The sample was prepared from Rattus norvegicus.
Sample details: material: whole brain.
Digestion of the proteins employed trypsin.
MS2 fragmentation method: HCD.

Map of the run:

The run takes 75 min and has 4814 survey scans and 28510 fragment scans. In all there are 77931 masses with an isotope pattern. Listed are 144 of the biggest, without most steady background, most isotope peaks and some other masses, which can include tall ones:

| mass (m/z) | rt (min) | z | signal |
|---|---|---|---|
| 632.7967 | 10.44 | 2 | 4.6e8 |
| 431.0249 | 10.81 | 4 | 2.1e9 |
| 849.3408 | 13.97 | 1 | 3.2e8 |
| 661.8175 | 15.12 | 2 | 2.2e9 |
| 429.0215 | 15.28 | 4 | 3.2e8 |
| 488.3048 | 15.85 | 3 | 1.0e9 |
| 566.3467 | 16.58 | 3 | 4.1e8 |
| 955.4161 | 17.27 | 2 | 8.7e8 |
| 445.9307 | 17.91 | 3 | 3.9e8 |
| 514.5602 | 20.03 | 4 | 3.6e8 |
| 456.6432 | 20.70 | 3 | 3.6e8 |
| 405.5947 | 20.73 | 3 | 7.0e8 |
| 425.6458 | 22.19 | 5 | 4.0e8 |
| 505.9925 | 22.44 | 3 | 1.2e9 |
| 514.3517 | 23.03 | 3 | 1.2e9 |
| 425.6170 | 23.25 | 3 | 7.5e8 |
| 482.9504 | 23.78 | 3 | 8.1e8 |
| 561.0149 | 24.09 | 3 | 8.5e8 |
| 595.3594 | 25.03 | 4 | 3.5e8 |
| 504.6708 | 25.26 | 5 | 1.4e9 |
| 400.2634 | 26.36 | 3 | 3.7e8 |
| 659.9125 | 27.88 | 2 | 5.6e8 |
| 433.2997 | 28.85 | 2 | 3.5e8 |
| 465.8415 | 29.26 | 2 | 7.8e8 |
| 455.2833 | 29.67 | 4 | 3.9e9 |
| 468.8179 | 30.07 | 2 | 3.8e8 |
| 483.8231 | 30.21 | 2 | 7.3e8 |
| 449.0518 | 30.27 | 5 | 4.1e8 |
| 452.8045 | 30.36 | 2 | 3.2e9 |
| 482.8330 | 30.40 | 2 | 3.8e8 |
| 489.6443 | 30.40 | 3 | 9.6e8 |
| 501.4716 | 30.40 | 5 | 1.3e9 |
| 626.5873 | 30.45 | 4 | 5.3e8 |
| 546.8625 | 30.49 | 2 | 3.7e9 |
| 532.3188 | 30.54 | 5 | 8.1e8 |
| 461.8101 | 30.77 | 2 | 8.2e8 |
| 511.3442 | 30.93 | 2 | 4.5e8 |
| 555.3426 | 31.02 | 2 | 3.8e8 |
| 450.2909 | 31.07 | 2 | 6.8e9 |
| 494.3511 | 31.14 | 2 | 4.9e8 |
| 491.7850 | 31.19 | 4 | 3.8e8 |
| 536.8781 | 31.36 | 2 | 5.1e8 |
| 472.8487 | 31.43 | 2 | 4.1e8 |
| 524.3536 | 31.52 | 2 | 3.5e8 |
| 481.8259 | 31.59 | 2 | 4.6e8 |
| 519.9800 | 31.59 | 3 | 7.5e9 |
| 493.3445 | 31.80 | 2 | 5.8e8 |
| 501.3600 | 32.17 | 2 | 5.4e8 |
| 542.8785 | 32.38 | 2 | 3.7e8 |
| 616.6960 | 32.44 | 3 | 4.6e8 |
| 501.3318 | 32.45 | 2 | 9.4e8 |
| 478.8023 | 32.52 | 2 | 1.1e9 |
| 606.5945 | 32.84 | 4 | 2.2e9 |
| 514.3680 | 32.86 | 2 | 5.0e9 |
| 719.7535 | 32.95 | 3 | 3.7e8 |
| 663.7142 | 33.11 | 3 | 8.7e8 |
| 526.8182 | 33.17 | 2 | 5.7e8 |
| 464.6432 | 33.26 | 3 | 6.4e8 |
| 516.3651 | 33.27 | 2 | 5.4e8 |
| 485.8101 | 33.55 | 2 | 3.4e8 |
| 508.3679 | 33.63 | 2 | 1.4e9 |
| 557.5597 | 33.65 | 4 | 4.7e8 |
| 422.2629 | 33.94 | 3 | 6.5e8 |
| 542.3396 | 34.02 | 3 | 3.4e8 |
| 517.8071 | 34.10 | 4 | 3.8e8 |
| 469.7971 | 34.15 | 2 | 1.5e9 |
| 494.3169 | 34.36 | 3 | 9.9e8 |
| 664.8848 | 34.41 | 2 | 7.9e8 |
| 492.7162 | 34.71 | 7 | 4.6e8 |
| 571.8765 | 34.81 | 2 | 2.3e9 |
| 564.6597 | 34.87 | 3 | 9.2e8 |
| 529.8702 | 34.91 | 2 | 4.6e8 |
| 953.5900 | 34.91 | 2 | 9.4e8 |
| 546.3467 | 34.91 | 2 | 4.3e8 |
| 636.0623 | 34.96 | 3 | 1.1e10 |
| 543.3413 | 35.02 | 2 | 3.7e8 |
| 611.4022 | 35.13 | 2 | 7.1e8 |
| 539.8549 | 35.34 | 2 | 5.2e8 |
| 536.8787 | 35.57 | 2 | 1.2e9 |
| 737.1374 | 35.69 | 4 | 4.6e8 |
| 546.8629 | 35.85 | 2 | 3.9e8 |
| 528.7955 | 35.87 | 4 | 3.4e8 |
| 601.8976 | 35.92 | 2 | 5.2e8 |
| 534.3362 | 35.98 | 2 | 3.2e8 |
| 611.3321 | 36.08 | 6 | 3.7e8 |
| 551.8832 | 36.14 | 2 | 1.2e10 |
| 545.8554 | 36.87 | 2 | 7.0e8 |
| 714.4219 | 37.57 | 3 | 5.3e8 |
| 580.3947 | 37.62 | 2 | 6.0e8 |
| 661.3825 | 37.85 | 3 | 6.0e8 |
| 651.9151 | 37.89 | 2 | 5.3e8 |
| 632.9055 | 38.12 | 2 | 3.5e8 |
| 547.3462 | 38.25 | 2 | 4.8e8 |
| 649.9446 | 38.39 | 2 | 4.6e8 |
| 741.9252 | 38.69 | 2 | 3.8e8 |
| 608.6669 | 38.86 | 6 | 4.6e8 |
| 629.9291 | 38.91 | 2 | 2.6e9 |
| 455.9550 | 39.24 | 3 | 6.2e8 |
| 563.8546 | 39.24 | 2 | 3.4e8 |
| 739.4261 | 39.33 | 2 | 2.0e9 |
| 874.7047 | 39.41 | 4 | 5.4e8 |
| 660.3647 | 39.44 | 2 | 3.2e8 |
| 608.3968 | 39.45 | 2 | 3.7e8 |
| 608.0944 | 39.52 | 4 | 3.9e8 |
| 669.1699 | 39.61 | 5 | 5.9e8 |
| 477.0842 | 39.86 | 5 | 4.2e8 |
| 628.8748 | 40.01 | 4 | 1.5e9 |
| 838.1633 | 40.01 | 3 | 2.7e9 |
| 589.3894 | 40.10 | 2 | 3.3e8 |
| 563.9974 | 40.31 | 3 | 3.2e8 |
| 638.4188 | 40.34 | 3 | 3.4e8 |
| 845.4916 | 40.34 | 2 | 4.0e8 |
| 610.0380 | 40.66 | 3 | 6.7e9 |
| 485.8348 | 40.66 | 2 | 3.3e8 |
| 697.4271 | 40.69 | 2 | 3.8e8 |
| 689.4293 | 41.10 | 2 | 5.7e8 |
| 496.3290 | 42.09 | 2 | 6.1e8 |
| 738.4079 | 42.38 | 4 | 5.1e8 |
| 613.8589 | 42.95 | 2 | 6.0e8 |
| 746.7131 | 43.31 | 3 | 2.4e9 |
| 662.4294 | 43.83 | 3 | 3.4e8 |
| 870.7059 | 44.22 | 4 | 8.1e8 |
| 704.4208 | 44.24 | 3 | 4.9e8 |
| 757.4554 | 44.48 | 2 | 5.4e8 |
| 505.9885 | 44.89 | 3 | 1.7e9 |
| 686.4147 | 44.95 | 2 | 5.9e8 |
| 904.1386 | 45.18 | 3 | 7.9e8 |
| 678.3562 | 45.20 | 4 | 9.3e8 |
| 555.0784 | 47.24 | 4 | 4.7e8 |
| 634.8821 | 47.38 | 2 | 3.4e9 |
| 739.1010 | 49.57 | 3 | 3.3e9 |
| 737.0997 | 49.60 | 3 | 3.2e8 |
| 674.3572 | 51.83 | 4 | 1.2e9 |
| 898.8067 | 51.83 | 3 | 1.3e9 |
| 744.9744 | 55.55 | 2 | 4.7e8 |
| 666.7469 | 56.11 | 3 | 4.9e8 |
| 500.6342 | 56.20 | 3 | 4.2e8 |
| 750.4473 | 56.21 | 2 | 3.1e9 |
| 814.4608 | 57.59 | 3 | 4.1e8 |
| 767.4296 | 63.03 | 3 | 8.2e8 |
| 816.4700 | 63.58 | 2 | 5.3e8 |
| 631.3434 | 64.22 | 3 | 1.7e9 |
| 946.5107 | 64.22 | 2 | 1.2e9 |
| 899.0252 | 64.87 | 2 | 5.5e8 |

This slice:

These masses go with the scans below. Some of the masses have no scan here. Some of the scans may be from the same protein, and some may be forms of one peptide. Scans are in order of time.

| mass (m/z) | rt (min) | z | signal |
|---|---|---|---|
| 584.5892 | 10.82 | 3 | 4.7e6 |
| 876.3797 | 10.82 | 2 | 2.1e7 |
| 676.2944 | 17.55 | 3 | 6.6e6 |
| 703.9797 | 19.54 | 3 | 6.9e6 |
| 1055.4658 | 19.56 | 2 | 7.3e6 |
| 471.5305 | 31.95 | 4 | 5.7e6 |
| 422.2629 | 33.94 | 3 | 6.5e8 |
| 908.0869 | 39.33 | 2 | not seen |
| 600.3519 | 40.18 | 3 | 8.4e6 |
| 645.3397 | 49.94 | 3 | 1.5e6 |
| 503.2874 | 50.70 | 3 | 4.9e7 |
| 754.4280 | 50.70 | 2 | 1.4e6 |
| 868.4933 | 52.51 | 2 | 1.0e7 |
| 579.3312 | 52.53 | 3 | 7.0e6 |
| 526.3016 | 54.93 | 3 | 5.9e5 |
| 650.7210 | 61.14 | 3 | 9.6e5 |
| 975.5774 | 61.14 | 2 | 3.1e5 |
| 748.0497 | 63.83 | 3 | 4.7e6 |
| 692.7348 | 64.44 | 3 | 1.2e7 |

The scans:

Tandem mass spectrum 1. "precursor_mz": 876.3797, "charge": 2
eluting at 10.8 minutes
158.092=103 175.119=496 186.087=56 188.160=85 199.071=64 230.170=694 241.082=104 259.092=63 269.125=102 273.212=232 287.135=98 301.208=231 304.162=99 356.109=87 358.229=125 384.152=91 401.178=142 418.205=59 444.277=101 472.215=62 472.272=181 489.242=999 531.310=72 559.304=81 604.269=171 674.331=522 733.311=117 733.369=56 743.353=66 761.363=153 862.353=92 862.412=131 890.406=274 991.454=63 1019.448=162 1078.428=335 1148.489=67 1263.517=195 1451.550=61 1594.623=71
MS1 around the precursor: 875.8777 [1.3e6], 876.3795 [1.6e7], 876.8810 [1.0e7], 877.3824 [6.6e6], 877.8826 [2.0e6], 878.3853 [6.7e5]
Candidate peptides:
1) [+229.1629]-AGNSDSEEEDANER [0.99]
From: WASH complex subunit 2 (Washc2, Q80X08)
Assigned peaks:
158.092	y1-NH3
175.119	y1
186.087	internal AN
230.170	whole tag
241.082	internal EE-H2O
259.092	internal EE
273.212	a1
287.135	y2-NH3
301.208	b1
304.162	y2
358.229	b2
401.178	y3-NH3
418.205	y3
444.277	a3
472.215	y4-NH3
472.272	b3
489.242	y4
531.310	a4
559.304	b4
604.269	y5
674.331	b5
733.311	y6
733.369	a6
743.353	b6-H2O
761.363	b6
862.353	y7
862.412	a7
890.406	b7
991.454	a8
1019.448	b8
1078.428	y9
1148.489	b9
1263.517	b10
1451.550	y13

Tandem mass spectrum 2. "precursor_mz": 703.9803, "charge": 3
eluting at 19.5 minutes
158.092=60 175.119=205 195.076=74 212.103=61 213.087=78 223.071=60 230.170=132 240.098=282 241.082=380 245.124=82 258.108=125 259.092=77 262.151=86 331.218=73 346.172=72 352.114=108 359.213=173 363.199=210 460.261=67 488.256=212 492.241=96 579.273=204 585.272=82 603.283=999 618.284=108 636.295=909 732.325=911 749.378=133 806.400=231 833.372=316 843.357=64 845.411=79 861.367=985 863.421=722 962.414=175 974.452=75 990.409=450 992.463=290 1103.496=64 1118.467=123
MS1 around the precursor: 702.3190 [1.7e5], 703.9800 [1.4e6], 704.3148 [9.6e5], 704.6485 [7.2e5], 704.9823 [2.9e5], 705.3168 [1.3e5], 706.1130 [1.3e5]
Candidate peptides:
1) [+229.1629]-EEDEEEQEGGLGSETSR [0.99]
From: Craniofacial development protein 1 (Cfdp1, Q75UQ2)
Assigned peaks:
158.092	y1-NH3
175.119	y1
230.170	whole tag
240.098	internal EQ-H2O
241.082	internal EE-H2O
245.124	y2-NH3
258.108	internal EQ
259.092	internal EE
262.151	y2
331.218	a1
346.172	y3-NH3
359.213	b1
363.199	y3
460.261	a2
488.256	b2
492.241	y4
579.273	y5
585.272	b3-H2O
603.283	b3
618.284	y6-H2O
636.295	y6
732.325	b4
749.378	y7
806.400	y8
833.372	a5
843.357	b5-H2O
845.411	y9-H2O
861.367	b5
863.421	y9
962.414	a6
974.452	y10-H2O
990.409	b6
992.463	y10
1103.496	y11-NH3
1118.467	b7

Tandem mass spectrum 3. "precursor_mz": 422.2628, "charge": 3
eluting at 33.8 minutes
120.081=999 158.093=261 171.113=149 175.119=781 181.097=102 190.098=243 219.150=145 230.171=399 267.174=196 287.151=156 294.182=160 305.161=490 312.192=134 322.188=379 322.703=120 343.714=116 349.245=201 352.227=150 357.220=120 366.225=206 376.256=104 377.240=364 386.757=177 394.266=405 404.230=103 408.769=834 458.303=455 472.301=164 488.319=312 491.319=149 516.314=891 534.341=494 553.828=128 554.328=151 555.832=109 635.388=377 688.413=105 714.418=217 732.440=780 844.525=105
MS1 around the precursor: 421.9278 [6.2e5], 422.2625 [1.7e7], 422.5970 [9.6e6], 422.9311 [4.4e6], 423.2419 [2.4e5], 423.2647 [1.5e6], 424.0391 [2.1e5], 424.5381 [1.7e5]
Candidate peptides:
1) [+229.1629]-FRPTLVFR [0.99]
From: 4-aminobutyrate aminotransferase, mitochondrial (Abat, P50554)
Assigned peaks:
120.081	immonium F
158.093	y1-NH3
175.119	y1
230.171	whole tag
267.174	b2^2
294.182	internal PTL-H2O
305.161	y2-NH3
312.192	internal PTL
322.188	y2
349.245	a1
357.220	b4-H2O^2
366.225	b4^2
377.240	b1
404.230	y3-NH3
472.301	b6^2
516.314	b2-NH3
534.341	y4
635.388	y5
714.418	b4-NH3
732.440	y6
844.525	b5

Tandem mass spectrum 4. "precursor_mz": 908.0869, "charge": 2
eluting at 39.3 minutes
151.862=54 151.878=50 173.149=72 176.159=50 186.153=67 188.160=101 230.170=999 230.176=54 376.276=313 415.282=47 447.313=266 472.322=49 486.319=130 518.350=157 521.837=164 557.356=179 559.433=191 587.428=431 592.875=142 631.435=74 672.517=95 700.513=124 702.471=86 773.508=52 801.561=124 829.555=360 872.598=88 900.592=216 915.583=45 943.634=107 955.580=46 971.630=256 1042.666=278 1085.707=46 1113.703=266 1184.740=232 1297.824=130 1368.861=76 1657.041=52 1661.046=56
Candidate peptides:
1) [+229.1629]-K[+229.1629]LEAAAAALAAK[+229.1629] [0.99]
From: Large ribosomal subunit protein uL4 (Rpl4, P50878)
Assigned peaks:
230.170	whole tag
376.276	y1
447.313	y2
518.350	y3
521.837	b6^2
557.356	b7^2
559.433	a1
587.428	b1
592.875	b8^2
631.435	y4
672.517	a2
700.513	b2
702.471	y5
773.508	y6
801.561	a3
829.555	b3
872.598	a4
900.592	b4
915.583	y8
943.634	a5
971.630	b5
1042.666	b6
1085.707	a7
1113.703	b7
1184.740	b8
1297.824	b9
1368.861	b10

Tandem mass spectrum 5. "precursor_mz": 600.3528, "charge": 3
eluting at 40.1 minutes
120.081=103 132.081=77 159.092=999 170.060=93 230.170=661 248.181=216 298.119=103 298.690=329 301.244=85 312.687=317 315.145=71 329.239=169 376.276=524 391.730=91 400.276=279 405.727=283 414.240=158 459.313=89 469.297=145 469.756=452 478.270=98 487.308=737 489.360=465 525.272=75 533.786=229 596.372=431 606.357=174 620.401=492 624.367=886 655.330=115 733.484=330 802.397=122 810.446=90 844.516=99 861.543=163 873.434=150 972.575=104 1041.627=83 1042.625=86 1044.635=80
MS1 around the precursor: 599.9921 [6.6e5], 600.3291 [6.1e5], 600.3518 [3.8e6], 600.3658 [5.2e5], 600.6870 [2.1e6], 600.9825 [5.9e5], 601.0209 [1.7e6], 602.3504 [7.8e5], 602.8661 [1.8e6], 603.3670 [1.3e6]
Candidate peptides:
1) [+229.1629]-VASHWQQLMLK[+229.1629] [0.99]
From: Triple functional domain protein (Trio, F1M0Z1)
Assigned peaks:
159.092	immonium W
230.170	whole tag
301.244	a1
312.687	b4^2
315.145	internal WQ
329.239	b1
376.276	y1
400.276	b2
405.727	b5^2
459.313	a3
469.297	b3-H2O
469.756	b6^2
487.308	b3
489.360	y2
525.272	b7-NH3^2
533.786	b7^2
596.372	a4
606.357	b4-H2O
620.401	y3
624.367	b4
733.484	y4
810.446	b5
844.516	y5-NH3
861.543	y5
972.575	y6-NH3

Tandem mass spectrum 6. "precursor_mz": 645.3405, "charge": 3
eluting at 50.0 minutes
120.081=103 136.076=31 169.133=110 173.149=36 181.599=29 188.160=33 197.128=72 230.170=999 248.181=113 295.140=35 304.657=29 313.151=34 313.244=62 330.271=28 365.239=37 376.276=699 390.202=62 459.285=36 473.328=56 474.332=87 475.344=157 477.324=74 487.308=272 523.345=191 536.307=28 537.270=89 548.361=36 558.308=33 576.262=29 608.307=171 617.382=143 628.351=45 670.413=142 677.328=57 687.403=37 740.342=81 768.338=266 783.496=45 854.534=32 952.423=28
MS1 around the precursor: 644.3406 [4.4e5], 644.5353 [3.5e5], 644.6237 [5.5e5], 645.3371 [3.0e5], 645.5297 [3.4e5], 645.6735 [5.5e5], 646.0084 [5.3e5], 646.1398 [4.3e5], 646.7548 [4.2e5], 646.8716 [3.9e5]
Candidate peptides:
1) [+229.1629]-C[+57.0215]FAC[+57.0215]PSQALFFK[+229.1629] [0.99]
From: Potassium voltage-gated channel subfamily A member 4 (Kcna4, P15385)
Assigned peaks:
120.081	immonium F
230.170	whole tag
295.140	internal PSQ-H2O
313.151	internal PSQ
376.276	y1
390.202	b1
523.345	y2
537.270	b2
608.307	b3
670.413	y3
740.342	a4
768.338	b4
783.496	y4
854.534	y5
952.423	b6

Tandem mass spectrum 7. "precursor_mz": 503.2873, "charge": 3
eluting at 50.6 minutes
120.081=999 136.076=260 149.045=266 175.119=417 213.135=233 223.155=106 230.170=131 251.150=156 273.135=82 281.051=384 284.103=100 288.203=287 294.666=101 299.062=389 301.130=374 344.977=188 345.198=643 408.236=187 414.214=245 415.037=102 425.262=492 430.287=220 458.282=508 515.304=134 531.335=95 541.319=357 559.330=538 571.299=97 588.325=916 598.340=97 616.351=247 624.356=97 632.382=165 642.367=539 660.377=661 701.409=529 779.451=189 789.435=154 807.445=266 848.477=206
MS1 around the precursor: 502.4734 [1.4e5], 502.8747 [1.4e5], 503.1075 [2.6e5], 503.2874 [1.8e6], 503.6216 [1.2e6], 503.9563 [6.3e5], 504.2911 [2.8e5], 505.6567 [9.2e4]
Candidate peptides:
1) [+229.1629]-DLTTFLYHLR [0.99]
From: Isoform 2 of Solute carrier family 12 member 5 (Slc12a5, Q63633-2) (or a close relative)
Assigned peaks:
120.081	immonium F
136.076	immonium Y
175.119	y1
213.135	y3^2
223.155	internal HL-CO
230.170	whole tag
251.150	internal HL
273.135	internal YH-CO
288.203	y2
294.666	y4^2
301.130	internal YH
345.198	b1
408.236	y3-NH3
414.214	internal LYH
425.262	y3
430.287	a2
458.282	b2
531.335	a3
541.319	b3-H2O
559.330	b3
571.299	y4-NH3
588.325	y4
632.382	a4
642.367	b4-H2O
660.377	b4
701.409	y5
779.451	a5
789.435	b5-H2O
807.445	b5
848.477	y6

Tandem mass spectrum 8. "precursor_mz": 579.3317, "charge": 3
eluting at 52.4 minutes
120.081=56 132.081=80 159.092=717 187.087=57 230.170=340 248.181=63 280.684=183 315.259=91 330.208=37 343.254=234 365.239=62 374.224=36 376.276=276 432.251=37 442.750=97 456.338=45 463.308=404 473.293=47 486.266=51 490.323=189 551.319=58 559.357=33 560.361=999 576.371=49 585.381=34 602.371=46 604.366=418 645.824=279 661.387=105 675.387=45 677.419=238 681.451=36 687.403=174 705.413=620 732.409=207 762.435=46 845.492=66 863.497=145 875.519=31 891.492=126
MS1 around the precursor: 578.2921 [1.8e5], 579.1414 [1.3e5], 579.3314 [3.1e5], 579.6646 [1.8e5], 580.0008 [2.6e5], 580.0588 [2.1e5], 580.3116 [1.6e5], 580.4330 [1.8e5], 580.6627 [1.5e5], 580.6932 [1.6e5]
Candidate peptides:
1) [+229.1629]-IFNTWLGDPSK[+229.1629] [0.99]
From: 4-aminobutyrate aminotransferase, mitochondrial (Abat, P50554)
Assigned peaks:
120.081	immonium F
159.092	immonium W
230.170	whole tag
280.684	y3^2
315.259	a1
343.254	b1
376.276	y1
463.308	y2
490.323	b2
560.361	y3
576.371	a3
604.366	b3
675.387	y4
677.419	a4
687.403	b4-H2O
705.413	b4
732.409	y5
845.492	y6
863.497	a5
891.492	b5

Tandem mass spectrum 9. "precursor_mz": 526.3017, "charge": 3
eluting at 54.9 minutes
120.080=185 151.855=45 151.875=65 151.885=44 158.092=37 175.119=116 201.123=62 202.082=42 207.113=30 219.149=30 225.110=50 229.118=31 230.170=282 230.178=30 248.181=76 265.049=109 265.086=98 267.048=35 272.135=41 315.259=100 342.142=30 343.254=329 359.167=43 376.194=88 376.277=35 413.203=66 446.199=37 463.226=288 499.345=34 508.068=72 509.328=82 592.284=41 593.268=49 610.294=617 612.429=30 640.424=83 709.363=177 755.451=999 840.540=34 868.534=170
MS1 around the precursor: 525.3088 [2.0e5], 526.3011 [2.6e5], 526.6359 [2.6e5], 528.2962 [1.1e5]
Candidate peptides:
1) [+229.1629]-LPSLDLVFSSNR [0.99]
From: Bridge-like lipid transfer protein family member 1 (Bltp1, F1LVK0)
Assigned peaks:
120.080	immonium F
158.092	y1-NH3
175.119	y1
201.123	internal SL
202.082	internal SN
229.118	internal LD
230.170	whole tag
272.135	y2-NH3
315.259	a1
343.254	b1
359.167	y3-NH3
376.194	y3
413.203	internal PSLD
446.199	y4-NH3
463.226	y4
499.345	a3
509.328	b3-H2O
592.284	y5-H2O
593.268	y5-NH3
610.294	y5
612.429	a4
640.424	b4
709.363	y6
755.451	b5
840.540	a6
868.534	b6

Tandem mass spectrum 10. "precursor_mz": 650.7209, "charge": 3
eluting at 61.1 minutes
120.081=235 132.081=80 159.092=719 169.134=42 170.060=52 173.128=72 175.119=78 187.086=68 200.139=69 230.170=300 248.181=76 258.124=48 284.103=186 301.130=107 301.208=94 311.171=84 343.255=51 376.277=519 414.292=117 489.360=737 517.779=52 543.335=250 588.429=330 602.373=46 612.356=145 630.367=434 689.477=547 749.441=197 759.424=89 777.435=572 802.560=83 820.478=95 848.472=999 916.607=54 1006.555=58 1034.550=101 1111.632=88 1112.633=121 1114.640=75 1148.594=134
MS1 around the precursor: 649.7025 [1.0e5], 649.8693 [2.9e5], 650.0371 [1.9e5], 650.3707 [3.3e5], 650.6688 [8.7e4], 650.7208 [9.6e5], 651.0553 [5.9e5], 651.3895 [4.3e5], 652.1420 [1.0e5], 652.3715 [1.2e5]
Candidate peptides:
1) [+229.1629]-AIESFAWNITVLK[+229.1629] [0.99]
From: Inactive phospholipase C-like protein 1 (Plcl1, Q62688)
Assigned peaks:
120.081	immonium F
159.092	immonium W
230.170	whole tag
258.124	internal AW
301.130	internal WN
301.208	b1
376.277	y1
414.292	b2
489.360	y2
543.335	b3
588.429	y3
602.373	a4
612.356	b4-H2O
630.367	b4
689.477	y4
749.441	a5
759.424	b5-H2O
777.435	b5
802.560	y5
820.478	a6
848.472	b6
916.607	y6
1006.555	a7
1034.550	b7
1148.594	b8

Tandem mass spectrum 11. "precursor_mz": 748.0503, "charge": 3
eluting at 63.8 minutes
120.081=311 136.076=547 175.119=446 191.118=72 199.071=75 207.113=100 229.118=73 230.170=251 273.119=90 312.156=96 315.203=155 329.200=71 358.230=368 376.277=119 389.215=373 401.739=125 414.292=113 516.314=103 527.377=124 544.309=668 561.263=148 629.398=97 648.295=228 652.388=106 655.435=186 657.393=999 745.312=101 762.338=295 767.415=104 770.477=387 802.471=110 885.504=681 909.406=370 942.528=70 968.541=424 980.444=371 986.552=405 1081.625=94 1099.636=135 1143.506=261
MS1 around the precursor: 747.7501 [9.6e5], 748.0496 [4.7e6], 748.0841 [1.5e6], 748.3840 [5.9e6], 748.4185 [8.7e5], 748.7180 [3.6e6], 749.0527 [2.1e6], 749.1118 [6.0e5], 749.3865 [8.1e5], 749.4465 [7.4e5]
Candidate peptides:
1) [+229.1629]-QWLIDTLYAFNSGDVDR [0.99]
From: 26S proteasome non-ATPase regulatory subunit 13 (Psmd13, B0BN93)
Assigned peaks:
120.081	immonium F
136.076	immonium Y
175.119	y1
229.118	internal ID
230.170	whole tag
273.119	y2-NH3
358.230	b1
389.215	y3
516.314	a2
544.309	b2
561.263	y5
629.398	a3
648.295	y6
657.393	b3
745.312	y7-NH3
762.338	y7
770.477	b4
885.504	b5
909.406	y8
968.541	b6-H2O
980.444	y9
986.552	b6
1081.625	b7-H2O
1099.636	b7
1143.506	y10

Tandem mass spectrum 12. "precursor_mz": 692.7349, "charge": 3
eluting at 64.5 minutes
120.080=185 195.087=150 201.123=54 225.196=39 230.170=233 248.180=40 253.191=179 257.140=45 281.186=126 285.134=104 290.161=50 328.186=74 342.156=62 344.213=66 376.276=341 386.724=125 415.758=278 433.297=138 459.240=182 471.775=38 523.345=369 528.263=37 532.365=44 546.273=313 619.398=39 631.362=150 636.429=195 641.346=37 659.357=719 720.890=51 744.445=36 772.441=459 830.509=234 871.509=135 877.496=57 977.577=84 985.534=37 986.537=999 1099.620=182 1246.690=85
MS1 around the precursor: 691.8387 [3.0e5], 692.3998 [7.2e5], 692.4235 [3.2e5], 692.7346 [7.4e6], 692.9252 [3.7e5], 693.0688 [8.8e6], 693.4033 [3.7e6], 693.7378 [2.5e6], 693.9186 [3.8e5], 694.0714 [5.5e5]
Candidate peptides:
1) [+229.1629]-NDSIIVDIFHGLFK[+229.1629] [0.99]
From: Ubiquitin carboxyl-terminal hydrolase 15 (Usp15, Q9R085)
Assigned peaks:
120.080	immonium F
195.087	internal HG
201.123	internal SI
230.170	whole tag
257.140	internal FH-CO
285.134	internal FH
328.186	internal IVD
342.156	internal FHG
344.213	b1
376.276	y1
415.758	y5^2
459.240	b2
523.345	y2
528.263	b3-H2O
546.273	b3
619.398	y3-NH3
631.362	a4
636.429	y3
641.346	b4-H2O
659.357	b4
720.890	b11^2
744.445	a5
772.441	b5
830.509	y5
871.509	b6
977.577	y6
986.537	b7
1099.620	b8
1246.690	b9

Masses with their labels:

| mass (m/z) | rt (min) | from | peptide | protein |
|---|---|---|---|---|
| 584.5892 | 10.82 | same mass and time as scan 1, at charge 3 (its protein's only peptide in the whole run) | [+229.1629]-AGNSDSEEEDANER | Washc2 (rests on one peptide) |
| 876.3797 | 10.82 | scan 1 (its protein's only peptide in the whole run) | [+229.1629]-AGNSDSEEEDANER | Washc2 (rests on one peptide) |
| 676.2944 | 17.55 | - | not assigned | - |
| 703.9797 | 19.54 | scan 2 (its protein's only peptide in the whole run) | [+229.1629]-EEDEEEQEGGLGSETSR | Cfdp1 (rests on one peptide) |
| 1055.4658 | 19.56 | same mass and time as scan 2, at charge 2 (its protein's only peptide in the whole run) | [+229.1629]-EEDEEEQEGGLGSETSR | Cfdp1 (rests on one peptide) |
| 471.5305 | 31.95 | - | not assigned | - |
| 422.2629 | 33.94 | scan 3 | [+229.1629]-FRPTLVFR | Abat |
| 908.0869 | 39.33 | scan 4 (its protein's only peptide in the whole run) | [+229.1629]-K[+229.1629]LEAAAAALAAK[+229.1629] | Rpl4 (rests on one peptide) |
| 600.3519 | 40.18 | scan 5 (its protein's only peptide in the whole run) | [+229.1629]-VASHWQQLMLK[+229.1629] | Trio (rests on one peptide) |
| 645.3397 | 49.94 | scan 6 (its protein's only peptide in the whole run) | [+229.1629]-C[+57.0215]FAC[+57.0215]PSQALFFK[+229.1629] | Kcna4 (rests on one peptide) |
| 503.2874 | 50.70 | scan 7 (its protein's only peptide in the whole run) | [+229.1629]-DLTTFLYHLR | Slc12a5 (or a close relative) (rests on one peptide) |
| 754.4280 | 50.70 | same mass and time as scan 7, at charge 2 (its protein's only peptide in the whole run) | [+229.1629]-DLTTFLYHLR | Slc12a5 (or a close relative) (rests on one peptide) |
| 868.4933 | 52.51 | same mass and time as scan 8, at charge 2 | [+229.1629]-IFNTWLGDPSK[+229.1629] | Abat |
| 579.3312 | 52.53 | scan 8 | [+229.1629]-IFNTWLGDPSK[+229.1629] | Abat |
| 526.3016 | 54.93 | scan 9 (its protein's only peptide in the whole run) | [+229.1629]-LPSLDLVFSSNR | Bltp1 (rests on one peptide) |
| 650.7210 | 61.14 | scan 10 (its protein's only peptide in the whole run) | [+229.1629]-AIESFAWNITVLK[+229.1629] | Plcl1 (rests on one peptide) |
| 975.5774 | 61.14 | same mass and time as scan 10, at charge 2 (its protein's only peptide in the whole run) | [+229.1629]-AIESFAWNITVLK[+229.1629] | Plcl1 (rests on one peptide) |
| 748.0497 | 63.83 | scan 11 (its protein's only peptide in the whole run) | [+229.1629]-QWLIDTLYAFNSGDVDR | Psmd13 (rests on one peptide) |
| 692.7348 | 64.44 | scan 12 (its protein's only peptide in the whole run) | [+229.1629]-NDSIIVDIFHGLFK[+229.1629] | Usp15 (rests on one peptide) |

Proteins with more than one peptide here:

- Scans 3 and 8: 2 peptides of 4-aminobutyrate aminotransferase, mitochondrial (Abat, P50554). These scans cover residues 378-388 and 474-481 of its 500 residues.